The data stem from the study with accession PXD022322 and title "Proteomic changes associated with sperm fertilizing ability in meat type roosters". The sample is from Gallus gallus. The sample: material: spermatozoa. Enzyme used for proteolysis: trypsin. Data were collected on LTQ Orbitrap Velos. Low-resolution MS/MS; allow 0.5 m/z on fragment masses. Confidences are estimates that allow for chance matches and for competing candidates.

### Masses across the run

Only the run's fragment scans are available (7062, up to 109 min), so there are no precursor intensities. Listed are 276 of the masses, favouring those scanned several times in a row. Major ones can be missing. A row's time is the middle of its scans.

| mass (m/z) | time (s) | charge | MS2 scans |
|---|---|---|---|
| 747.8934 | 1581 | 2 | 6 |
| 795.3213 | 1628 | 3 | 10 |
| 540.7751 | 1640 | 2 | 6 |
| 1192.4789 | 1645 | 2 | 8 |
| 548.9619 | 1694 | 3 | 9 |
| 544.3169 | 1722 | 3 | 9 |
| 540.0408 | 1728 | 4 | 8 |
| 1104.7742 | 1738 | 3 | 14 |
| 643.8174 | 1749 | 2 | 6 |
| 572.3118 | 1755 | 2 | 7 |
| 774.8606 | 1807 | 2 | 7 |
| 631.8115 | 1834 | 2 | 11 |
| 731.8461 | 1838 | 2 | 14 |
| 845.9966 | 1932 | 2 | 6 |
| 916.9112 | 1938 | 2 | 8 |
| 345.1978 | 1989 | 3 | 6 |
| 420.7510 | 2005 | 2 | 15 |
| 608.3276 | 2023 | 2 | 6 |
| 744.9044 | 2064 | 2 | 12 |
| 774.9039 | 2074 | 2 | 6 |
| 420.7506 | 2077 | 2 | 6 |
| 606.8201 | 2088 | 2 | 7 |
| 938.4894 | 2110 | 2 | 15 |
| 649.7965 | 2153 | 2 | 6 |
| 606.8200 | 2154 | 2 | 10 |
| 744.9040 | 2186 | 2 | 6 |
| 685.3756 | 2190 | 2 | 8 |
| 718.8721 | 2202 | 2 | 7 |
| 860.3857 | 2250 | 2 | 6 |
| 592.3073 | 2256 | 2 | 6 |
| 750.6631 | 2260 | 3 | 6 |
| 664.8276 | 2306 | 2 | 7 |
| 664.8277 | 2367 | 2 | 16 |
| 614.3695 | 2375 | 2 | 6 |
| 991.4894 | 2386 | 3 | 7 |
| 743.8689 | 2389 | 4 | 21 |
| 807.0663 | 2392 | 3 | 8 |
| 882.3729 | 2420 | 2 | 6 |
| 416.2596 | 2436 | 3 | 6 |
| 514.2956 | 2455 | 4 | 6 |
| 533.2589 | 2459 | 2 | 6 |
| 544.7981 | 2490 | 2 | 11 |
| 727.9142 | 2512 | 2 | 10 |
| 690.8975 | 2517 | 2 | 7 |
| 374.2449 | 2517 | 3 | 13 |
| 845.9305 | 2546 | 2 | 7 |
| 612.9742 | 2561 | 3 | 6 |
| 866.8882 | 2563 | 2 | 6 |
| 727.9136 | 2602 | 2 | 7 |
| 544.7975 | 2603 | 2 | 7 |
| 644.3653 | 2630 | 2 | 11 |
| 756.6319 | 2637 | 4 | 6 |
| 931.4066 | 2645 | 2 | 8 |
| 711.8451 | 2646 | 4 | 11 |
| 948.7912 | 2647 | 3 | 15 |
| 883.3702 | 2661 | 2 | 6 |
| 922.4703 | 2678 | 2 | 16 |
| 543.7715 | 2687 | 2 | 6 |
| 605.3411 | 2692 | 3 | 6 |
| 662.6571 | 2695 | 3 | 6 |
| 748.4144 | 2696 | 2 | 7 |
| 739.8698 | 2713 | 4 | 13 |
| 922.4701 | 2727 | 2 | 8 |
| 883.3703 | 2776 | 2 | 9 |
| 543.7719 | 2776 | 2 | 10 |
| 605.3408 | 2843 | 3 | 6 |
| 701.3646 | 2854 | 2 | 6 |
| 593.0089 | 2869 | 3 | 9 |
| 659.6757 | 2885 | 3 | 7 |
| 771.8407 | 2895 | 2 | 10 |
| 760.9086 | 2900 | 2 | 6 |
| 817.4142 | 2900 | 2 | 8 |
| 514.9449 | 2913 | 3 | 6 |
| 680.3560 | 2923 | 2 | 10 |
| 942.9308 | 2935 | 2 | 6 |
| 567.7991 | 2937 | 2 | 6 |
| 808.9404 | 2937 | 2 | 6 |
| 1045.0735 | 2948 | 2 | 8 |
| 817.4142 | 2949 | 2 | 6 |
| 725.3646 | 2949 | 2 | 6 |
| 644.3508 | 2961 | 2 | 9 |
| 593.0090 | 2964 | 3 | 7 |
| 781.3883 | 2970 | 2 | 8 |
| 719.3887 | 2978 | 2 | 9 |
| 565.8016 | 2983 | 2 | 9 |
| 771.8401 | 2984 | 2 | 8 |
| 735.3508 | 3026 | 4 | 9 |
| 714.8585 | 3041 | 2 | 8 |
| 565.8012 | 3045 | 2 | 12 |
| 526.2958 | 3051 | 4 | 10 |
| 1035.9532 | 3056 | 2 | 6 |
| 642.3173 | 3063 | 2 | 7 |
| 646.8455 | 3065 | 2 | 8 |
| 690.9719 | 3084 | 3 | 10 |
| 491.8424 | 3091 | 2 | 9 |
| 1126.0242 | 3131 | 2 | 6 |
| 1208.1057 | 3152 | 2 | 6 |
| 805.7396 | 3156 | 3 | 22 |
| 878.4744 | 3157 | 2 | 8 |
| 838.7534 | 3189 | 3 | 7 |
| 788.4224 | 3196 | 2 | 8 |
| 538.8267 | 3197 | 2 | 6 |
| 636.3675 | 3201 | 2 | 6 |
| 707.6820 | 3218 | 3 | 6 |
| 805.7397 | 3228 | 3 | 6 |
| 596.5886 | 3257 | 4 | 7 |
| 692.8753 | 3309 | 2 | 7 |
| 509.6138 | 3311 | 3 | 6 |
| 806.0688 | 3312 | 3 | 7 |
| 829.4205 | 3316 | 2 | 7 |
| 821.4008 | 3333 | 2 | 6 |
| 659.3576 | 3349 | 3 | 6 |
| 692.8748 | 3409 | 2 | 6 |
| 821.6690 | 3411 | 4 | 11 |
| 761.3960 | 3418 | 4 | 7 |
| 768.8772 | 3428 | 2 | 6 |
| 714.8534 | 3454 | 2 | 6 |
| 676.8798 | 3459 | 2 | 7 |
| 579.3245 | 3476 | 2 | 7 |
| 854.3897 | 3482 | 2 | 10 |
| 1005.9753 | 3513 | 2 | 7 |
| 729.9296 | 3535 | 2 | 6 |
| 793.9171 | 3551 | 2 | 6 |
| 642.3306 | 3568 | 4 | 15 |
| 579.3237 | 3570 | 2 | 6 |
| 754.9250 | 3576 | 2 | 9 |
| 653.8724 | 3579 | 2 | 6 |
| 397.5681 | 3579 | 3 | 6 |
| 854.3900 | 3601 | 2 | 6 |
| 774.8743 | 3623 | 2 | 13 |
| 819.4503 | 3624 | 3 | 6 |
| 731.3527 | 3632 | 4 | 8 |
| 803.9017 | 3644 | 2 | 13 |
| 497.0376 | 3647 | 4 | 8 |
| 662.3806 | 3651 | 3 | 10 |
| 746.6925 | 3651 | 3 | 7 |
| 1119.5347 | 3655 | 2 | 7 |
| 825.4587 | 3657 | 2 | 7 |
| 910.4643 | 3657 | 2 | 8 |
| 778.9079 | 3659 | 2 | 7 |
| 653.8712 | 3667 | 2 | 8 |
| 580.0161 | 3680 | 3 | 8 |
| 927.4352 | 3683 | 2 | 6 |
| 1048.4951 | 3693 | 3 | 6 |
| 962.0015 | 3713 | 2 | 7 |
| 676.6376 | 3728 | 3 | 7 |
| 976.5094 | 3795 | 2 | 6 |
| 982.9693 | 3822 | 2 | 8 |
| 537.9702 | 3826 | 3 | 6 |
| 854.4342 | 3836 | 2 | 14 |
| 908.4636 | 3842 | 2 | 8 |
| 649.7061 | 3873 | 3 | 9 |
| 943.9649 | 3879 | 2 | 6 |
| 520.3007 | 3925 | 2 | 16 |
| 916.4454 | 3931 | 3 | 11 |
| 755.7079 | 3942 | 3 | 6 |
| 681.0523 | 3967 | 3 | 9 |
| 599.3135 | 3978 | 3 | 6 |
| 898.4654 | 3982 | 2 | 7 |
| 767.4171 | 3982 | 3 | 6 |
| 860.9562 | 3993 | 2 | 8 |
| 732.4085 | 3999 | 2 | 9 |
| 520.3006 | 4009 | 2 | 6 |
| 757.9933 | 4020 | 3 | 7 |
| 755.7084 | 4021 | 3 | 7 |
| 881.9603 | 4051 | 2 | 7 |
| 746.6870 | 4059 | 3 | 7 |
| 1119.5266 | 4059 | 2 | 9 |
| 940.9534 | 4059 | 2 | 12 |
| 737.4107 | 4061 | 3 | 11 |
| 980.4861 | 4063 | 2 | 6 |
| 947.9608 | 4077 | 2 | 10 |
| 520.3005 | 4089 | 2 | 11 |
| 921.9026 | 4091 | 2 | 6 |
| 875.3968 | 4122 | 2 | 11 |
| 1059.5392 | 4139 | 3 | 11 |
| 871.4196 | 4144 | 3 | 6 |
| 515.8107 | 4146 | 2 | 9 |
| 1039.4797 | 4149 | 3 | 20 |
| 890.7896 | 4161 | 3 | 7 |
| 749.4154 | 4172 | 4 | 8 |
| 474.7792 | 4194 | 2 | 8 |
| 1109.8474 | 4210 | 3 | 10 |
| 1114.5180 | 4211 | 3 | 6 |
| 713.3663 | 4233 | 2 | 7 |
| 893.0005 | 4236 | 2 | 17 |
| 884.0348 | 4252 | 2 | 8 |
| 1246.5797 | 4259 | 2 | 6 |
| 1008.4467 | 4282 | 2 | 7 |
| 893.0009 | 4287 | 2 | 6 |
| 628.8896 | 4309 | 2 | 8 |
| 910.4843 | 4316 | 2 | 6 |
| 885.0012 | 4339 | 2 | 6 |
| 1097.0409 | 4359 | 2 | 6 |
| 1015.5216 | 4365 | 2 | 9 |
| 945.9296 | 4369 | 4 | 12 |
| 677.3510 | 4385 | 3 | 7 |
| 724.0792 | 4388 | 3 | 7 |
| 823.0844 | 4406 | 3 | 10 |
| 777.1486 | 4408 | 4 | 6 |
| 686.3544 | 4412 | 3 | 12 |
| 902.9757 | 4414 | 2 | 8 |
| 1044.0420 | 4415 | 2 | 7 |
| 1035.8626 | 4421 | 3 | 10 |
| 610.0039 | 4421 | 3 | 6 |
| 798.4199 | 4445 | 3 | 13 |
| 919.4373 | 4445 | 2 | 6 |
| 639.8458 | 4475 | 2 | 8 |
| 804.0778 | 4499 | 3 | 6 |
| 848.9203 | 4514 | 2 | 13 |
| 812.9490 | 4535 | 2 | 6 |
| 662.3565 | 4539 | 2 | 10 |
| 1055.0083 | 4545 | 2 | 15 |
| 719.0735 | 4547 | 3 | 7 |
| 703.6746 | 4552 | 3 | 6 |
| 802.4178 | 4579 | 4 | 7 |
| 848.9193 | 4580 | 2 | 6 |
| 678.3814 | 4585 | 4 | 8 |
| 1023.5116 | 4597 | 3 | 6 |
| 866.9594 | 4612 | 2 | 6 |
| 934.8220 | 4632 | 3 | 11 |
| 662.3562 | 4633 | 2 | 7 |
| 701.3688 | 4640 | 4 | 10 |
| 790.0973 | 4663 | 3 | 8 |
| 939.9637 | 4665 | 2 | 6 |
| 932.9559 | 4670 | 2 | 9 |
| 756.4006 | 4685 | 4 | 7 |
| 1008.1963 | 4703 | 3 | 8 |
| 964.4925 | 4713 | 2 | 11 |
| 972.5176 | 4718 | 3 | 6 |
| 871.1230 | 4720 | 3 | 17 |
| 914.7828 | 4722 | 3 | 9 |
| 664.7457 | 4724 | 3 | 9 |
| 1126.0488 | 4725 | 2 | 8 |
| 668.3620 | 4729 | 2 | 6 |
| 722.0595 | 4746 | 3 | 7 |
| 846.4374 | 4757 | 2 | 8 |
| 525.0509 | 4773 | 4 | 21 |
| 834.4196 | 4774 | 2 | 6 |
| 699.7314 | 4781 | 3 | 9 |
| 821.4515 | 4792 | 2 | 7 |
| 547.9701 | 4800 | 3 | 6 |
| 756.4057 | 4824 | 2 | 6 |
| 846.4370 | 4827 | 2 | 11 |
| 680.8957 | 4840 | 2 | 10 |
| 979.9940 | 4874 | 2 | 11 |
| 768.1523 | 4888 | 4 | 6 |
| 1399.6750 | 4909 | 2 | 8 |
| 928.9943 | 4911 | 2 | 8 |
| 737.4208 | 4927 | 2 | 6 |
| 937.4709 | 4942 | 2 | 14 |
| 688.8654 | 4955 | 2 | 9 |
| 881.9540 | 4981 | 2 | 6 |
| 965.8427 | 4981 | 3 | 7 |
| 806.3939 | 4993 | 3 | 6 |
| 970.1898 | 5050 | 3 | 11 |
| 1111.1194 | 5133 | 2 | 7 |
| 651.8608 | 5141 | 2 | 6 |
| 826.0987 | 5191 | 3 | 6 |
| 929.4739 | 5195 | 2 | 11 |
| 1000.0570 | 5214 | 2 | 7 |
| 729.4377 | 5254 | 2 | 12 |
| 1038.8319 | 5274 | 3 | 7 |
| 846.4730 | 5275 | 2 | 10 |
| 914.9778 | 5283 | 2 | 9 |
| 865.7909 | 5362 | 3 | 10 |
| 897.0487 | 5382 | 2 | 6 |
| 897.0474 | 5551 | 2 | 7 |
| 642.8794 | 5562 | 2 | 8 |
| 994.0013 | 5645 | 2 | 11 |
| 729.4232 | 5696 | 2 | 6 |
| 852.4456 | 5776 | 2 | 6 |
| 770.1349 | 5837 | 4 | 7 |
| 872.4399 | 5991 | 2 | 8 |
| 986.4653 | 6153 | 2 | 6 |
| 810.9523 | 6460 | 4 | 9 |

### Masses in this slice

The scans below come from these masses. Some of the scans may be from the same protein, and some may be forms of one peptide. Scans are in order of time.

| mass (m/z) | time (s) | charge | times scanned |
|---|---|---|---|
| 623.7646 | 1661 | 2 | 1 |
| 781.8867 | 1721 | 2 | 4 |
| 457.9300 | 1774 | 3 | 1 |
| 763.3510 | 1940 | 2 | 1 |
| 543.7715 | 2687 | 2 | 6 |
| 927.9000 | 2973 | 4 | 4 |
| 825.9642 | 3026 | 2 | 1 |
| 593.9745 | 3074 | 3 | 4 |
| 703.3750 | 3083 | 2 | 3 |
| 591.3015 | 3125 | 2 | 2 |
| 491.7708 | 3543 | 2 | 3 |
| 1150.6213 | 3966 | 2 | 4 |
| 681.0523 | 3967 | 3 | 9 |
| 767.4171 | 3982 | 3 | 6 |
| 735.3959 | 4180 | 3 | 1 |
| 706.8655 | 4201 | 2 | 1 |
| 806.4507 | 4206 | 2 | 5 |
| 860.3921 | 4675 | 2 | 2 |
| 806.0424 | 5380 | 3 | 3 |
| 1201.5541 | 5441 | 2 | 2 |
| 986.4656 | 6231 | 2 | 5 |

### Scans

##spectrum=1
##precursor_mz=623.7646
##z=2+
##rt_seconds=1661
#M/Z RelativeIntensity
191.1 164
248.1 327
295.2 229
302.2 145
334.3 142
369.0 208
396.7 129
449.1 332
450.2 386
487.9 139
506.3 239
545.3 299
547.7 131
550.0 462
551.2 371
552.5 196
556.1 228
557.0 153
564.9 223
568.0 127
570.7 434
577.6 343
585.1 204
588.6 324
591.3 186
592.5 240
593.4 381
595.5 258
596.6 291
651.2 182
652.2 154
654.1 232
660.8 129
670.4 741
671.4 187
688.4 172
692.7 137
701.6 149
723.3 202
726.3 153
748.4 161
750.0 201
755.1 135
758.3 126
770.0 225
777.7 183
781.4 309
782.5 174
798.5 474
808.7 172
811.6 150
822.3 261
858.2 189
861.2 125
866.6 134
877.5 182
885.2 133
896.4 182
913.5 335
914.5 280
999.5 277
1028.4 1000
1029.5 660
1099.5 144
Peak labels: y2 +TK 248.1; y4 +SD 450.2; y6 +GY 670.4; y7 +Q 798.5; y8 +D 913.5; y9 +D 1028.4; y10 +A 1099.5; b3 +FAD 334.3; b4 +D 449.1; b9 999.5; y8-NH3 896.4; b8-H2O 866.6; a2 191.1; y6 13C 671.4; y9 13C 1029.5
ID: FADDQGYSDTK
Chance of being right: 99%

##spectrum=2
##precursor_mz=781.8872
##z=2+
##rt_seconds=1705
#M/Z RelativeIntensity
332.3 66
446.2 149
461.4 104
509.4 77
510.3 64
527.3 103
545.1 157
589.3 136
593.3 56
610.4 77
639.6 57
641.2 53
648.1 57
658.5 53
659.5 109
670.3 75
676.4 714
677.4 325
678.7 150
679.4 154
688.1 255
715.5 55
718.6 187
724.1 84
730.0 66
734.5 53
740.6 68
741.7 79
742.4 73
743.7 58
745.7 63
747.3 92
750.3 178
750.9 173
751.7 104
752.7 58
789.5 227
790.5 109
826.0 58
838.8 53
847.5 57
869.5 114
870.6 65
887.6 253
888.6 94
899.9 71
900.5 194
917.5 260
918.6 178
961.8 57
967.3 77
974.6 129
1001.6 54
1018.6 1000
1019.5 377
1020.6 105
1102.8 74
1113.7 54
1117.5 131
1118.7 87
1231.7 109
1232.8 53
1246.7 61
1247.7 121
Peak labels: y3 +GQK 332.3; y4 +E 461.4; y5 +Q 589.3; y6 +S 676.4; y7 +L 789.5; y8 +Q 917.5; y9 +T 1018.6; y10 +V 1117.5; y11 +E 1246.7; y12++ +Q 688.1; b4 446.2; b5 +V 545.1; b8 +TQL 887.6; b9 +S 974.6; b10 +Q 1102.8; b11 +E 1231.7; y6-H2O 658.5; y8-NH3 900.5; y9-NH3 1001.6; b5-H2O 527.3; b8-H2O 869.5; y6 13C 677.4; y7 13C 790.5; b8 13C 888.6; y8 13C 918.6; y9 13C 1019.5; y10 13C 1118.7; b11 13C 1232.8
ID: TSQEVTQLSQEGQK
Chance of being right: 99%

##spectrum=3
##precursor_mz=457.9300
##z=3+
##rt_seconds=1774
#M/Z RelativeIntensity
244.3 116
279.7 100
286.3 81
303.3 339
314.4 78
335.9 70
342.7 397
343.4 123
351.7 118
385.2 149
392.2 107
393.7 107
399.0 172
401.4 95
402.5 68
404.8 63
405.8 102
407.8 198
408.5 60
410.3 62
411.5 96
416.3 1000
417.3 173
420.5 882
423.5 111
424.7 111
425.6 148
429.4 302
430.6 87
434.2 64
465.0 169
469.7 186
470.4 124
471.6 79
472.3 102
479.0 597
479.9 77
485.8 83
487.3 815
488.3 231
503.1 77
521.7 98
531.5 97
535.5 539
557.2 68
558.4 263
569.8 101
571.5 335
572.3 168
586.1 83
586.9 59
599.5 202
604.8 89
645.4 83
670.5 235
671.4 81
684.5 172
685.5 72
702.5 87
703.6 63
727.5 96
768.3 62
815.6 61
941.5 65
Peak labels: y2 +QR 303.3; y3 +L 416.3; y4 +A 487.3; y4++ 244.3; y5 +A 558.4; y5++ 279.7; y6 +S 645.4; y7 +G 702.5; y7++ 351.7; y8++ +V 401.4; b4 472.3; b5 +V 571.5; b5++ 286.3; b6 +V 670.5; b6++ 335.9; b7 +G 727.5; b8++ +S 407.8; b10++ +AA 479.0; b11++ +L 535.5; b12++ +Q 599.5; y6-H2O++ 314.4; y7-H2O++ 342.7; y3 13C 417.3; y4 13C 488.3; b5 13C 572.3; b6 13C 671.4
ID: KPM[Oxidation]VVVGSAALQR
Chance of being right: 99%

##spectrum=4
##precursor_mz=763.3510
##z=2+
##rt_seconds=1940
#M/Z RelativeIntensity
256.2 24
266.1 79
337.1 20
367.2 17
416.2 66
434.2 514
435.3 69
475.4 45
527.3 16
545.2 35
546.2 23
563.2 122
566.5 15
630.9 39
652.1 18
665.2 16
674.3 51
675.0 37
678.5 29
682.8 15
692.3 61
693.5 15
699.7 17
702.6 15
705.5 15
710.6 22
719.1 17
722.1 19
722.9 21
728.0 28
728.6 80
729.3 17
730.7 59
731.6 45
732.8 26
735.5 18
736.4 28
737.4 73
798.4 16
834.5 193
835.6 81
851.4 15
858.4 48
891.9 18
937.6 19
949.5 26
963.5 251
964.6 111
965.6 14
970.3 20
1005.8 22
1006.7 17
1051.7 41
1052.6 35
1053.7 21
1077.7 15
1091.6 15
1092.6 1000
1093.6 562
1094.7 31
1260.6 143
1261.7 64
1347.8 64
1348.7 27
Peak labels: y2 +SC[Carbamidomethyl] 266.1; y3 +A 337.1; y4 +P 434.2; y5 +E 563.2; y6 +E 692.3; y13++ 678.5; y14++ +V 728.0; b9 834.5; b10 +E 963.5; b11 +E 1092.6; b13 +PA 1260.6; b14 +S 1347.8; y4-H2O 416.2; y5-H2O 545.2; y6-H2O 674.3; y4 13C 435.3; b9 13C 835.6; b10 13C 964.6; b11 13C 1093.6; b13 13C 1261.7; b14 13C 1348.7
ID: AVVEGAHAVEEPASC[Carbamidomethyl]
Chance of being right: 99%

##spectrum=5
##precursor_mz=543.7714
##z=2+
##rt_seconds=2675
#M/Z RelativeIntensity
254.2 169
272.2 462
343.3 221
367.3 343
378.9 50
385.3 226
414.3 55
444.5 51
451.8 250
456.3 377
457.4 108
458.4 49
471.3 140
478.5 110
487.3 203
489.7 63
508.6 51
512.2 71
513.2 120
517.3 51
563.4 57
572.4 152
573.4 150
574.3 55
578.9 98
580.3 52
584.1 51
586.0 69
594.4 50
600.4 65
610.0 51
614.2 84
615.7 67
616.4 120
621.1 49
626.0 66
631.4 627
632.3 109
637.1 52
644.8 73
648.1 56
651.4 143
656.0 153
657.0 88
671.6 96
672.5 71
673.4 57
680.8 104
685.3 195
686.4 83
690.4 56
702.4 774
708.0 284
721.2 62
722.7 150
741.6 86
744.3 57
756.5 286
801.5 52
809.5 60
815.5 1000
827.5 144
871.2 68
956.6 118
Peak labels: y2 +PR 272.2; y4 +LQ 513.2; b8 815.5; y2-H2O 254.2
ID: DGC[Carbamidomethyl]LGALQPR
Chance of being right: 60%
Runners-up: DGC[Carbamidomethyl]LGAQLPR, 25%

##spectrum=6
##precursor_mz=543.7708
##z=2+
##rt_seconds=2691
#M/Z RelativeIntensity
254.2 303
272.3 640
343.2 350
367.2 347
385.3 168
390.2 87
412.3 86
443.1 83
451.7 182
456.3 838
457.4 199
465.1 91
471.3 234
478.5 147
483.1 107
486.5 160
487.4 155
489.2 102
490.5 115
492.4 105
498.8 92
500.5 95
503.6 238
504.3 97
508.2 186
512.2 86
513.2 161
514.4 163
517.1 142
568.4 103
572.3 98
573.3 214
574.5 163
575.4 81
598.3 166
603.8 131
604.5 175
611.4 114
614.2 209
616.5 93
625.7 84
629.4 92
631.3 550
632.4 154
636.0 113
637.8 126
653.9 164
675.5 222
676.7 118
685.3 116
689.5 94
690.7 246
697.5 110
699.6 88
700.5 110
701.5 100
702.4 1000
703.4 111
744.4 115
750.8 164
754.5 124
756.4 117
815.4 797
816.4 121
Peak labels: y2 +PR 272.3; y4 +LQ 513.2; y7 +LGA 754.5; b8 815.4; y2-H2O 254.2; b8 13C 816.4
ID: DGC[Carbamidomethyl]LGALQPR
Chance of being right: 85%
Runners-up: DGC[Carbamidomethyl]LGAQLPR, 10%

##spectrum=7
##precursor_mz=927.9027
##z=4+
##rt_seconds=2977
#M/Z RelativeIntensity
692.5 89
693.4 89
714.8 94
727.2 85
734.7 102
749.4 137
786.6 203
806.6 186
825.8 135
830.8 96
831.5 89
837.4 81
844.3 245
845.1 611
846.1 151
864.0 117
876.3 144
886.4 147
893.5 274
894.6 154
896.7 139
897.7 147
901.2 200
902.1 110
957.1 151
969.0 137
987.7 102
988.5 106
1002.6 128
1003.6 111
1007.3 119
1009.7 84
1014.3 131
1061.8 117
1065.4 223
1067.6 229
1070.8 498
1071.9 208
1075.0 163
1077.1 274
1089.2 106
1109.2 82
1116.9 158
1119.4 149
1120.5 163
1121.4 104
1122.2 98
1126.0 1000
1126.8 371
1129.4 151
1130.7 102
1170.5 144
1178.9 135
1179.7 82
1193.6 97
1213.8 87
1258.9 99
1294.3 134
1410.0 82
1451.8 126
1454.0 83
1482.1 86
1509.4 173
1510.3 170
Peak labels: y5 692.5; y6 +G 749.4; y7 +G 806.6; y8 +S 893.5; y10 +GD 1065.4; y11 +Q 1193.6; b8 886.4; b13++ 734.7; b17++ 957.1; b19++ +GG 1014.3; b20++ +I 1070.8; b23++ +DTC[Carbamidomethyl] 1258.9; b29++ 1509.4; b32+++ +PLM[Oxidation] 1126.0; b22++ or b33+++ 1178.9; y8 13C 894.6
ID: WYAGAVHTHNVC[Carbamidomethyl]AGYPQGGIDTC[Carbamidomethyl]QGDSGGPLM[Oxidation]C[Carbamidomethyl]R
Chance of being right: 90%

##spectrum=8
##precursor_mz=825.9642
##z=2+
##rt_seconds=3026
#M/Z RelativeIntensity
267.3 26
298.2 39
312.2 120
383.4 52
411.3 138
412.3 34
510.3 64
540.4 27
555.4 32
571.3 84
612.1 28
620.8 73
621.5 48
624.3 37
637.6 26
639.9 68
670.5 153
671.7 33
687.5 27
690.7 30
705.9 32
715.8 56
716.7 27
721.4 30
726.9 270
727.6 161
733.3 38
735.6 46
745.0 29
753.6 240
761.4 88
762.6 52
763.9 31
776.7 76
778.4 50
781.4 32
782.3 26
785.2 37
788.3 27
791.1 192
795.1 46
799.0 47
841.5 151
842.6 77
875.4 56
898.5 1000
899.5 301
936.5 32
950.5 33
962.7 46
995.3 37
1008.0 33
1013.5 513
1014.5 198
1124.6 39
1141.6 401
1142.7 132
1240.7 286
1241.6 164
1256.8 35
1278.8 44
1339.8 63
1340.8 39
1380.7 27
Peak labels: y4 540.4; y5 +F 687.5; y7 +PG 841.5; y8 +G 898.5; y9 +D 1013.5; y10 +K 1141.6; y10++ 571.3; y11 +V 1240.7; y11++ 620.8; y12 +V 1339.8; y12++ 670.5; y13++ +I 726.9; y14++ +V 776.7; b3 +VVI 312.2; b4 +V 411.3; b5 +V 510.3; b7 +KD 753.6; y10-NH3 1124.6; b6-NH3 621.5; b7-H2O 735.6; b12-H2O 1256.8; a4 383.4; b4 13C 412.3; y7 13C 842.6; y8 13C 899.5; y9 13C 1014.5; y10 13C 1142.7; y11 13C 1241.6; y12 13C 1340.8
ID: VVIVVKDGPGFYTTR
Chance of being right: 99%

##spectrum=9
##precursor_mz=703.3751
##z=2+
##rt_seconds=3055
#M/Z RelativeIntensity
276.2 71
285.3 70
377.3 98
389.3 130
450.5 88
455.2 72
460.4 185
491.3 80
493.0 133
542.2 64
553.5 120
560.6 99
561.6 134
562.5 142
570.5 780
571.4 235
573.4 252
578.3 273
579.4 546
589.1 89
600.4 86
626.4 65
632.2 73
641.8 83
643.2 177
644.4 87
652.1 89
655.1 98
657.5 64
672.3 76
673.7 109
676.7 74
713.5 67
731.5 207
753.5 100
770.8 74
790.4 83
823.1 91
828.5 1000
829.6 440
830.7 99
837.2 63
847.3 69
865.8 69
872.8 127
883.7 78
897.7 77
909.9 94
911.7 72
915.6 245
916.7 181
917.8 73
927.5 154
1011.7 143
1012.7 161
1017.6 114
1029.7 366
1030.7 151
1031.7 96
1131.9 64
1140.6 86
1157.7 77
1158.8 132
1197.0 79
Peak labels: y2 +TR 276.2; y3 +L 389.3; y4 +A 460.4; y5 +L 573.4; y7 +SA 731.5; y8 +P 828.5; y9 +S 915.6; y10 +N 1029.7; y11 +Q 1157.7; y11++ 579.4; b3 +TFQ 377.3; b4 +N 491.3; b5 +S 578.3; b10 1017.6; y6-H2O 626.4; y7-H2O 713.5; y9-H2O 897.7; y11-NH3 1140.6; y11-H2O++ 570.5; b6-H2O 657.5; y8 13C 829.6; y9 13C 916.7; y10 13C 1030.7
ID: TFQNSPSALALTR
Chance of being right: 99%

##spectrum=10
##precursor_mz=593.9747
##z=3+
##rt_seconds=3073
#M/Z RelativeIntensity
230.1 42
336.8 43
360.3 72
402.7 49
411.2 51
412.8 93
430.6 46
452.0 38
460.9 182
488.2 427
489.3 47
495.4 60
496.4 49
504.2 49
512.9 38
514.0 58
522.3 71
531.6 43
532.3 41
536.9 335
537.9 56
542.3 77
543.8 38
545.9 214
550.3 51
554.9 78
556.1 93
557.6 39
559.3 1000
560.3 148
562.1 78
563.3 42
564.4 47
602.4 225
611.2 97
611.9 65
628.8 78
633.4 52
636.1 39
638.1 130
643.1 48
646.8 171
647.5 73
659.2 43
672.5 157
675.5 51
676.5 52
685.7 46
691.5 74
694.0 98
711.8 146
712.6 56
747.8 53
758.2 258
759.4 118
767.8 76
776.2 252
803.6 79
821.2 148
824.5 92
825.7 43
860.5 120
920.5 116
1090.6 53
Peak labels: y3 +NAR 360.3; y4 +Q 488.2; y5 +A 559.3; y6 +I 672.5; y8 +ST 860.5; y13++ 676.5; y14++ +A 711.8; y16++ +GA 776.2; y17+++ +D 556.1; b2 +ND 230.1; b10 920.5; b10++ 460.9; b11++ +S 504.2; b12++ +T 554.9; b14++ +IA 646.8; y17-H2O++ 824.5; b12-H2O++ 545.9; b13-H2O++ 602.4; y4 13C 489.3; y5 13C 560.3
ID: NDGAAIHAAVSTIAQNAR
Chance of being right: 99%

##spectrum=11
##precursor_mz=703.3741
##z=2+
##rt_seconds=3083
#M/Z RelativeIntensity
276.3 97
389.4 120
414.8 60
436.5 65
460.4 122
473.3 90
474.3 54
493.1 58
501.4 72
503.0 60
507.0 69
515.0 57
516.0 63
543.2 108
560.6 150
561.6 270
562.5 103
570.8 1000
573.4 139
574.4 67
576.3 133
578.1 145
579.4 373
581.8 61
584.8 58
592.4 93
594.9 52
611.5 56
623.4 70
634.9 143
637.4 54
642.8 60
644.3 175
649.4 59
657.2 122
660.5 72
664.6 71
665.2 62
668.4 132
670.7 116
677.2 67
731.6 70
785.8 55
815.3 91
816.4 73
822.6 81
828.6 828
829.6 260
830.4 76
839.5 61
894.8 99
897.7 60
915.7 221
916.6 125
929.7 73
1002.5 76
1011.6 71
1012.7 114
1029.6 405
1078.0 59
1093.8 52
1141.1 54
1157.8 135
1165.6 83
The same precursor as scan 9 and at about the same time. Shared peaks include that scan's y4, y5, y7, y8, y9, y10, y11 and y11++.
Peak labels: y2 +TR 276.3; y3 +L 389.4; y4 +A 460.4; y5 +L 573.4; y7 +SA 731.6; y8 +P 828.6; y9 +S 915.7; y10 +N 1029.6; y11 +Q 1157.8; y11++ 579.4; y9-H2O 897.7; y10-H2O 1011.6; y10-NH3 1012.7; y11-H2O++ 570.8; b4-H2O 473.3; y6 or y12-H2O++ 644.3; y5 13C 574.4; y8 13C 829.6; y9 13C 916.6
ID: TFQNSPSALALTR
Chance of being right: 99%

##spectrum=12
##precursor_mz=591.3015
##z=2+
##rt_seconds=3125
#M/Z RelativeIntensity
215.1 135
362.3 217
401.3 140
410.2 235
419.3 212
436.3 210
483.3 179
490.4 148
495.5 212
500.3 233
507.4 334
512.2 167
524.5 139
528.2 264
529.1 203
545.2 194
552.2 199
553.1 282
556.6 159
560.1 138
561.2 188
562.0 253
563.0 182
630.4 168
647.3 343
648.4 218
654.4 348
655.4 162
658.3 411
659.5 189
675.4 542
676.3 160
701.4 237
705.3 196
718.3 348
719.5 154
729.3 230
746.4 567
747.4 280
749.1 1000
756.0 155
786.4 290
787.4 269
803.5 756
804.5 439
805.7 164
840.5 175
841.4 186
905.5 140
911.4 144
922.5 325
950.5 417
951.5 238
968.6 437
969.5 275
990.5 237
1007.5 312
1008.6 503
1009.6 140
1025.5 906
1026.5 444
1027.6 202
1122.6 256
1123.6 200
Peak labels: y4 436.3; y5 +A 507.4; y6 +F 654.4; y7 +W 840.5; y8 +A 911.4; y9 +G 968.6; y10 +G 1025.5; b5 528.2; b6 +F 675.4; b7 +A 746.4; b8 +G 803.5; b9 +F 950.5; b10 +G 1007.5; y4-NH3 419.3; b7-NH3 729.3; b8-NH3 786.4; b10-NH3 990.5; a5 500.3; y6 13C 655.4; b6 13C 676.3; b7 13C 747.4; b8 13C 804.5; y9 13C 969.5; y10 13C 1026.5
ID: RGGAWFAGFGR
Chance of being right: 99%

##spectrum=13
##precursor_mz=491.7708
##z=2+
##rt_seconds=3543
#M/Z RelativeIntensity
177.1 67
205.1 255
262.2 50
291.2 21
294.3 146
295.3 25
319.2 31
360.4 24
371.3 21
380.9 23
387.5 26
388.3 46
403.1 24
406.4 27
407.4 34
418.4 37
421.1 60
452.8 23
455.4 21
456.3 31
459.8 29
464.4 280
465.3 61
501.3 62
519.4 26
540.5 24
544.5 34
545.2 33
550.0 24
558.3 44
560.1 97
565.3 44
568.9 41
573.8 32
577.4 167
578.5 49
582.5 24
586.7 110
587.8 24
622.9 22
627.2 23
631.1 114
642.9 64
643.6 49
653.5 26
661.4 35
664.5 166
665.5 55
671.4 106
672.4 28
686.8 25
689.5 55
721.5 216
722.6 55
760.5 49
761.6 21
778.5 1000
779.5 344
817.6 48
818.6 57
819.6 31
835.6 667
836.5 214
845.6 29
Peak labels: y2 +FK 294.3; y3 +L 407.4; y4 +G 464.4; y5 +I 577.4; y6 +S 664.5; y7 +G 721.5; y8 +G 778.5; y9 +G 835.6; b2 +FG 205.1; b3 +G 262.2; b4 +G 319.2; b5 +S 406.4; b6 +I 519.4; b8 +GL 689.5; b9 +F 836.5; y8-H2O 760.5; y9-H2O 817.6; b5-H2O 388.3; b6-H2O 501.3; b7-H2O 558.3; b8-H2O 671.4; a4 291.2; a8 661.4; y4 13C 465.3; y5 13C 578.5; y6 13C 665.5; b8-H2O 13C 672.4; y7 13C 722.6; y8 13C 779.5
ID: FGGGSIGLFK
Chance of being right: 99%

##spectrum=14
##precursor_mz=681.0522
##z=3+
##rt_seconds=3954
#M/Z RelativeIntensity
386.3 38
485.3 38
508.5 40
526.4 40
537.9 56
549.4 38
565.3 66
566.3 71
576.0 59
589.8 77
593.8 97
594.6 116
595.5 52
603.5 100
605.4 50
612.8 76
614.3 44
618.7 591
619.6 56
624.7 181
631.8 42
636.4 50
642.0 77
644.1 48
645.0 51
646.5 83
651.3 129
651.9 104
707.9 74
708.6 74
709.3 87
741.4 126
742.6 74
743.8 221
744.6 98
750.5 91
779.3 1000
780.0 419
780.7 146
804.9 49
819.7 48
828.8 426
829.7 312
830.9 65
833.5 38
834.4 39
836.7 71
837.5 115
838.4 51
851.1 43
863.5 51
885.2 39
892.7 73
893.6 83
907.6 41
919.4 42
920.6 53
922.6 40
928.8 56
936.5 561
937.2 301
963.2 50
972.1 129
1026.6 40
Peak labels: y7 741.4; y11++ 593.8; y13++ +LD 707.9; y14++ +A 743.8; y15++ +A 779.3; y16++ +V 828.8; y18++ +SQ 936.5; y18+++ 624.7; b4 386.3; b5 +V 485.3; b9-H2O 837.5; y12++ or b13++ 651.3; y7 13C 742.6
ID: VASQVAALDLGFKPGVEAIR
Chance of being right: 99%

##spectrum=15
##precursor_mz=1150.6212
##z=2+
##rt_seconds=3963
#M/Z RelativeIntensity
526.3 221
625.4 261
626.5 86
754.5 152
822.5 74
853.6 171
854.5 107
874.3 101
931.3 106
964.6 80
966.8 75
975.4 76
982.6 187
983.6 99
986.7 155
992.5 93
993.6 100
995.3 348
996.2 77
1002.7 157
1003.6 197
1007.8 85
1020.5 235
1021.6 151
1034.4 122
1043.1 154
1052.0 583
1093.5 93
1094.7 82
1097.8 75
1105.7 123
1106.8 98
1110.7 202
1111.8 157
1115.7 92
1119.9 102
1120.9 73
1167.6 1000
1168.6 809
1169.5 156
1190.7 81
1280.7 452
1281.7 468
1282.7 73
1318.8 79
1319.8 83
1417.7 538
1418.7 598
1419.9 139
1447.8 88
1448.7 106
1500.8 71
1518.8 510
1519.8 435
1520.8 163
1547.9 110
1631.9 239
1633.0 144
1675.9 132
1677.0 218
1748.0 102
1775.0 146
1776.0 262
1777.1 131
Peak labels: y4 526.3; y5 +V 625.4; y7 +VE 853.6; y8 +E 982.6; y9 +Q 1110.7; y10 +G 1167.6; y11 +L 1280.7; y12 +H 1417.7; y13 +T 1518.8; y14 +L 1631.9; y15++ +D 874.3; y17++ +AN 966.8; y18++ +G 995.3; y19++ +I 1052.0; b10 1020.5; b12 +LG 1190.7; b13 +Q 1318.8; b14 +E 1447.8; b16 +VE 1675.9; b17 +V 1775.0; y8-H2O 964.6; y13-H2O 1500.8; b10-NH3 1003.6; b11-H2O 1115.7; a10 992.5; y6 or a8 754.5; y5 13C 626.5; y7 13C 854.5; y8 13C 983.6; b10 13C 1021.6; y9 13C 1111.8; y10 13C 1168.6; y12 13C 1418.7; y13 13C 1519.8; y14 13C 1633.0
ID: VVIGANDLTHLGQEVEVHTIR
Chance of being right: 99%

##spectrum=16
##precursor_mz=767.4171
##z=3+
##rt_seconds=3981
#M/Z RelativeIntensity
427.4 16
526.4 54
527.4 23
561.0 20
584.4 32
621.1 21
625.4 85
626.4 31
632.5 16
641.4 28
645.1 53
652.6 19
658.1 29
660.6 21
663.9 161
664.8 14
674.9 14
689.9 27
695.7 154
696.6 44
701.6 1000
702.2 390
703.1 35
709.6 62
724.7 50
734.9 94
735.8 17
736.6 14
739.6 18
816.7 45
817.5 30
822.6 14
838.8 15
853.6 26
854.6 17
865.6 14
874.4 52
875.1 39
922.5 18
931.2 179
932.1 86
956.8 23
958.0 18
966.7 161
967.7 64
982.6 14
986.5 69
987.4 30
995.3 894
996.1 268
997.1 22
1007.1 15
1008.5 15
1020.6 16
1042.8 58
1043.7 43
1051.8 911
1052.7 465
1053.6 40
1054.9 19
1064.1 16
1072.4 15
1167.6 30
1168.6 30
The same neutral mass as scan 15, at another charge and at about the same time. The peaks in common include that scan's y4, y5, y7, y10, y17++, y18++ and y19++.
Peak labels: y4 526.4; y5 +V 625.4; y7 +VE 853.6; y10 +GQE 1167.6; y10++ 584.4; y14++ 816.7; y16++ +ND 931.2; y17++ +A 966.7; y18++ +G 995.3; y18+++ 663.9; y19++ +I 1051.8; y19+++ 701.6; y20+++ +V 734.9; y19-H2O+++ or y19-NH3+++ 695.7; y4 13C 527.4; y5 13C 626.4; y7 13C 854.6
ID: VVIGANDLTHLGQEVEVHTIR
Chance of being right: 99%

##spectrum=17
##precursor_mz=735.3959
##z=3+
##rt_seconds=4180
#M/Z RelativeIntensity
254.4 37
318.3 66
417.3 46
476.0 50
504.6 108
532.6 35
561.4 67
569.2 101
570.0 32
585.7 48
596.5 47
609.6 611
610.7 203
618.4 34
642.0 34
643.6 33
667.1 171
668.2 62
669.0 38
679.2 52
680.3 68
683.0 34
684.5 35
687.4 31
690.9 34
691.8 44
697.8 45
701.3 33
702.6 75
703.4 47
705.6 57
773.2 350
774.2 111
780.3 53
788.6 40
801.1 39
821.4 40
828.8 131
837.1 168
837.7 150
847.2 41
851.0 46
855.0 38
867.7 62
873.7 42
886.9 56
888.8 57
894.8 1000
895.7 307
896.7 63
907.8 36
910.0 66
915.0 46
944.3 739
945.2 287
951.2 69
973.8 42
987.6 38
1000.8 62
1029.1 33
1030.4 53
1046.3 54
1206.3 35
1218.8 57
Peak labels: y5 569.2; y10++ 504.6; y12++ +PL 609.6; y16++ 837.1; y17++ +D 894.8; y18++ +V 944.3; y20++ +GL 1029.1; b3 +M[Oxidation]GL 318.3; b4 +V 417.3; b9 987.6; y16-NH3++ 828.8; y13++ or b13-H2O++ 667.1; y15++ or b7 773.2
ID: M[Oxidation]GLVDQLVDPLGPGVKPPEAR
Chance of being right: 99%

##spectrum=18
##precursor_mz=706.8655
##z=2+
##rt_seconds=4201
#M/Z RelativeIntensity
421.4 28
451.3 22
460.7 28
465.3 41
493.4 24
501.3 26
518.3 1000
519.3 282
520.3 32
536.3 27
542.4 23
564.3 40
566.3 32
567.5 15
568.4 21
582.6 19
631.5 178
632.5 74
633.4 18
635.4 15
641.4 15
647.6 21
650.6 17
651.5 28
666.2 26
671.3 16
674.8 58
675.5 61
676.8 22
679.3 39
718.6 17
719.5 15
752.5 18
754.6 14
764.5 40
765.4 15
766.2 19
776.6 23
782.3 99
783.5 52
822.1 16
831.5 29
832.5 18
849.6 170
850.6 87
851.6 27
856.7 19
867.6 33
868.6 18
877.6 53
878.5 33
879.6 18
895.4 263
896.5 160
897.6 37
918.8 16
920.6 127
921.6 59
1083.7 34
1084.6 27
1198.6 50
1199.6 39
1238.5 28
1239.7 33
Peak labels: y4 518.3; y5 +L 631.5; y7 +M[Oxidation]A 849.6; y8 +A 920.6; y9 +Y 1083.7; y9++ 542.4; y10 +D 1198.6; b4 493.4; b5 +A 564.3; b7 +M[Oxidation]A 782.3; b8 +L 895.4; b11 +PFV 1238.5; y4-NH3 501.3; y7-H2O 831.5; b7-H2O 764.5; b8-H2O 877.6; a4 465.3; a5 536.3; y4 13C 519.3; y5 13C 632.5; b7-H2O 13C 765.4; b7 13C 783.5; y7 13C 850.6; b8-H2O 13C 878.5; b8 13C 896.5; y8 13C 921.6; y9 13C 1084.6; y10 13C 1199.6
ID: ITDYAM[Oxidation]ALPFVR
Chance of being right: 99%

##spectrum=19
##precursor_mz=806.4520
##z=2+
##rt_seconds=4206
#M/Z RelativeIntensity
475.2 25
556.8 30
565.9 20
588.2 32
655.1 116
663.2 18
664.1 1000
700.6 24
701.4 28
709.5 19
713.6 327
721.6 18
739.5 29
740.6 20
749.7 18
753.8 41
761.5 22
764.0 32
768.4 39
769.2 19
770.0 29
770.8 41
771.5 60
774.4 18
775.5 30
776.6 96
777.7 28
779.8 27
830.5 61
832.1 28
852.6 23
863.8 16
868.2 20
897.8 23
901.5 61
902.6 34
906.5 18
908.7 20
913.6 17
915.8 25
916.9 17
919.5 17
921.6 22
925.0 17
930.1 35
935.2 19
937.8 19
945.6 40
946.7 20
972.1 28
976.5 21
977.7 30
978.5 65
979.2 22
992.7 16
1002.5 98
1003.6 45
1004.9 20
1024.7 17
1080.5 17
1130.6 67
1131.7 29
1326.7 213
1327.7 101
Peak labels: y4 475.2; y5 +L 588.2; y6 +I 701.4; y7 +E 830.5; y8 +A 901.5; y9 +T 1002.5; y10 +Q 1130.6; y12 +PV 1326.7; y12++ 664.1; y13++ +V 713.6; y12-H2O++ 655.1; y8 13C 902.6; y9 13C 1003.6; y10 13C 1131.7; y12 13C 1327.7
ID: SVVPVQTAEILQEAK
Chance of being right: 99%

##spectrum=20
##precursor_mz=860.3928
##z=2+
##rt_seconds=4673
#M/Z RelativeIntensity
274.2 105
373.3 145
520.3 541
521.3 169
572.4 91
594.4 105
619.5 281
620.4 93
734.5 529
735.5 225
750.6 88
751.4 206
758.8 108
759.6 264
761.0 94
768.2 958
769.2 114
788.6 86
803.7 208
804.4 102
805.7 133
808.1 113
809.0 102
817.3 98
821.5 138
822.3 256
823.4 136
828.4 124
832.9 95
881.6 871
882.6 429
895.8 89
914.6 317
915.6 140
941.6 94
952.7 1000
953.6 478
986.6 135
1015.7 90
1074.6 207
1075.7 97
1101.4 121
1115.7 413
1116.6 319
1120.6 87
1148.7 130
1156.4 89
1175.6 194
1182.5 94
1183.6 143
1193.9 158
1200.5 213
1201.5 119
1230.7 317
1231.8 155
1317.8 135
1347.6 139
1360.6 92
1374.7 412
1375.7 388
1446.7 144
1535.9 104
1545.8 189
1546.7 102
Peak labels: y2 +VR 274.2; y3 +V 373.3; y4 +F 520.3; y5 +V 619.5; y6 +D 734.5; y7 +F 881.6; y8 +A 952.7; y9 +Y 1115.7; y10 +D 1230.7; y11 +S 1317.8; y12 +G 1374.7; y13++ +C[Carbamidomethyl] 768.2; y14++ +A 803.7; b10 1101.4; b11 +V 1200.5; b12 +F 1347.6; b13 +V 1446.7; b14 +V 1545.8; b8-NH3 822.3; b11-H2O 1182.5; b11-NH3 1183.6; y4 13C 521.3; y5 13C 620.4; y6 13C 735.5; b8-NH3 13C 823.4; y7 13C 882.6; y8 13C 953.6; y9 13C 1116.6; b11 13C 1201.5; y10 13C 1231.8; y12 13C 1375.7; b14 13C 1546.7
ID: NAC[Carbamidomethyl]GSDYAFDVFVVR
Chance of being right: 99%

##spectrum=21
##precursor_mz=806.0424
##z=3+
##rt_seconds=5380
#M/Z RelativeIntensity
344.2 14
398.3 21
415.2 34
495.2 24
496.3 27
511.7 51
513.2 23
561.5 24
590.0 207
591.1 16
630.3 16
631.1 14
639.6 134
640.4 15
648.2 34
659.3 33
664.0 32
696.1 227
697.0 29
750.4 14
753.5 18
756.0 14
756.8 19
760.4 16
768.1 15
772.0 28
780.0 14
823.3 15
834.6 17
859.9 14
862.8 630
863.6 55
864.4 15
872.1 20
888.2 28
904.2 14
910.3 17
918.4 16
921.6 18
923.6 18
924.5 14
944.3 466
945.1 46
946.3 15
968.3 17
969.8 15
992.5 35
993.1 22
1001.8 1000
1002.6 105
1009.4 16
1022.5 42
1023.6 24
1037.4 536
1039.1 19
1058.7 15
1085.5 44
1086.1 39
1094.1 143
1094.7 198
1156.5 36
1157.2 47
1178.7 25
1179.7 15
Peak labels: y9 1022.5; y10++ +V 561.5; y11 +G 1178.7; y11++ 590.0; y13++ +LV 696.1; y15++ +FW 862.8; y16++ +Y 944.3; y17++ +D 1001.8; y18++ +A 1037.4; y19++ +N 1094.1; b4 415.2; y17-H2O++ 992.5; b5-NH3 513.2; y12++ or b11-H2O++ 639.6; y9 13C 1023.6; y11 13C 1179.7
ID: DNNADYFWLVGVTSWGKGC[Propionamide]GR
Chance of being right: 70%

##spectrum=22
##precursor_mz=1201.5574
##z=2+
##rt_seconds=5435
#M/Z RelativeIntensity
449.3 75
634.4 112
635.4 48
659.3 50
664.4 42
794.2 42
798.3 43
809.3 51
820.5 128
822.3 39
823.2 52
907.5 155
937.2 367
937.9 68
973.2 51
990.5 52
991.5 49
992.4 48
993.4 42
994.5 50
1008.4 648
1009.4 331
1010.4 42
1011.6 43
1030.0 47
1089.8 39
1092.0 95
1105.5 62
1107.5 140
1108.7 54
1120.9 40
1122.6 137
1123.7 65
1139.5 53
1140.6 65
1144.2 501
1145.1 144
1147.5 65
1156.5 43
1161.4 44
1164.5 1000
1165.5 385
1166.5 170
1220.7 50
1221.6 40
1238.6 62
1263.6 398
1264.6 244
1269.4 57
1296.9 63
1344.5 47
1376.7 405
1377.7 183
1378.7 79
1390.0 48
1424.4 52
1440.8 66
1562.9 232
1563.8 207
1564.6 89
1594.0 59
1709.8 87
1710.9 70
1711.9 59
Peak labels: y4 449.3; y6 +GK 634.4; y7 +W 820.5; y8 +S 907.5; y9 +T 1008.4; y10 +V 1107.5; y11 +G 1164.5; y12 +V 1263.6; y13 +L 1376.7; y14 +W 1562.9; y15 +F 1709.8; y16++ +Y 937.2; y17++ +D 994.5; y18++ +A 1030.0; y20++ +NN 1144.2; b9 1139.5; b10 +V 1238.6; y9-H2O 990.5; y11-NH3 1147.5; b7-H2O 822.3; b7-NH3 823.2; b9-NH3 1122.6; b10-H2O 1220.7; y6 13C 635.4; y9 13C 1009.4; b9-NH3 13C 1123.7; y11 13C 1165.5; y12 13C 1264.6; y13 13C 1377.7; y14 13C 1563.8; y15 13C 1710.9
ID: DNNADYFWLVGVTSWGKGC[Carbamidomethyl]GR
Chance of being right: 99%

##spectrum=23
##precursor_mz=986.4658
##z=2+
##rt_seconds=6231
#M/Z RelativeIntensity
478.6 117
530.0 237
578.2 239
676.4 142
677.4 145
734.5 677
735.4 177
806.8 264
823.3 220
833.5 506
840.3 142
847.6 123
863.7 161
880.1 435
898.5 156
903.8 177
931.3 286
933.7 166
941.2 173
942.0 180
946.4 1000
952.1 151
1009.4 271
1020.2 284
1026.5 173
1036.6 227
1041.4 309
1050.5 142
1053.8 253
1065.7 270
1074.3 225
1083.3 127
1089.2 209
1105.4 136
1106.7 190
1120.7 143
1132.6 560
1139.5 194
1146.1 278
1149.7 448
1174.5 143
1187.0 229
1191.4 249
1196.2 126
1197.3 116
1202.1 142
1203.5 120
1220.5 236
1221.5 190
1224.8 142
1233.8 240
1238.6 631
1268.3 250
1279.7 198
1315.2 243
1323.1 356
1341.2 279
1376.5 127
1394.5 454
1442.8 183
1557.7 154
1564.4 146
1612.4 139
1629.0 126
Compared with scan 22, this peptide measures about 430.18 Da lighter. Recurring here: scan 22's b9 and b10. Moved by the same mass: that scan's y9 to 578.2 (y5 here), y10 to 677.4 (y6 here), y11 to 734.5 (y7 here), y12 to 833.5 (y8 here), y13 to 946.4 (y9 here).
Peak labels: y5 578.2; y6 +V 677.4; y7 +G 734.5; y8 +V 833.5; y9 +L 946.4; y10 +W 1132.6; y11 +F 1279.7; y12 +Y 1442.8; y13 +D 1557.7; y14 +A 1629.0; b5 530.0; b7 +YF 840.3; b8 +W 1026.5; b9 +L 1139.5; b10 +V 1238.6; b12 +GV 1394.5; b6-NH3 676.4; b7-NH3 823.3; b8-NH3 1009.4; b10-H2O 1220.5; b12-H2O 1376.5; y7 13C 735.4
ID: DNNADYFWLVGVTSWGK
Chance of being right: 99%

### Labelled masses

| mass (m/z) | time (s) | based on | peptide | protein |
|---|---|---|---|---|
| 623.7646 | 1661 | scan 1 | FADDQGYSDTK | DNAH7 |
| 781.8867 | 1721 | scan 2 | TSQEVTQLSQEGQK | HADHA |
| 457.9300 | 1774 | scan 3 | KPM[Oxidation]VVVGSAALQR | NDUFS1 |
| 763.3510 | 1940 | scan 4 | AVVEGAHAVEEPASC[Carbamidomethyl] | NDUFS1 |
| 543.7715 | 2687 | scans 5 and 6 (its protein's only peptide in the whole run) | DGC[Carbamidomethyl]LGALQPR | RSPH3 (rests on one peptide) |
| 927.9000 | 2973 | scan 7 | WYAGAVHTHNVC[Carbamidomethyl]AGYPQGGIDTC[Carbamidomethyl]QGDSGGPLM[Oxidation]C[Carbamidomethyl]R | ACRL |
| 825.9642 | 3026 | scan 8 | VVIVVKDGPGFYTTR | HADHA |
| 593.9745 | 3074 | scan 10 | NDGAAIHAAVSTIAQNAR | NDUFS1 |
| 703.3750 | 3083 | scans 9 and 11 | TFQNSPSALALTR | DNAH7 |
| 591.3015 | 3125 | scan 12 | RGGAWFAGFGR | NDUFV1 |
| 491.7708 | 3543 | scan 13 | FGGGSIGLFK | HADHA |
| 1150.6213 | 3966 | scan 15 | VVIGANDLTHLGQEVEVHTIR | ACRL |
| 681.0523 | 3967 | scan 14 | VASQVAALDLGFKPGVEAIR | NDUFS1 |
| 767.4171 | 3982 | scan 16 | VVIGANDLTHLGQEVEVHTIR | ACRL |
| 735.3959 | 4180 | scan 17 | M[Oxidation]GLVDQLVDPLGPGVKPPEAR | HADHA |
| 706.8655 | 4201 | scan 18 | ITDYAM[Oxidation]ALPFVR | HADHA |
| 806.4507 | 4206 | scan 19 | SVVPVQTAEILQEAK | ACRL |
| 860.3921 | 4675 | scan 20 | NAC[Carbamidomethyl]GSDYAFDVFVVR | NDUFV1 |
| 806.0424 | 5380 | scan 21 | DNNADYFWLVGVTSWGKGC[Propionamide]GR (uncertain) | ACRL, if the peptide is right |
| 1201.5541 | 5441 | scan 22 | DNNADYFWLVGVTSWGKGC[Carbamidomethyl]GR | ACRL |
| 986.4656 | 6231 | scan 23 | DNNADYFWLVGVTSWGK | ACRL |

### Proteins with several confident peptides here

- Scans 1, 9 and 11: 2 peptides of Dynein axonemal heavy chain 7 (DNAH7, A0A8V0Y8G8). These scans cover residues 793-805 and 3427-3437 of its 4004 residues.
- Scans 2, 8, 13, 17 and 18: 5 peptides of Trifunctional enzyme subunit alpha, mitochondrial (HADHA, A0A8V0YB61). These scans cover residues 145-158, 248-268, 301-312, 568-582 and 644-653 of its 796 residues.
- Scans 3, 4, 10 and 14: 4 peptides of NADH-ubiquinone oxidoreductase 75 kDa subunit, mitochondrial (NDUFS1, A0A8V1AA37). These scans cover residues 529-559, 577-596 and 771-785 of its 785 residues.
- Scans 7, 15, 16, 19, 22 and 23: 5 peptides of Acrosin (ACRL, A0A8V0Y0N1). These scans cover residues 107-127, 189-203 and 217-271 of its 354 residues. Scan 21 may belong here too.
- Scans 12 and 20: 2 peptides of NADH:ubiquinone oxidoreductase core subunit V1 (NDUFV1, A0A8V0ZN13). These scans cover residues 181-195 and 253-263 of its 523 residues.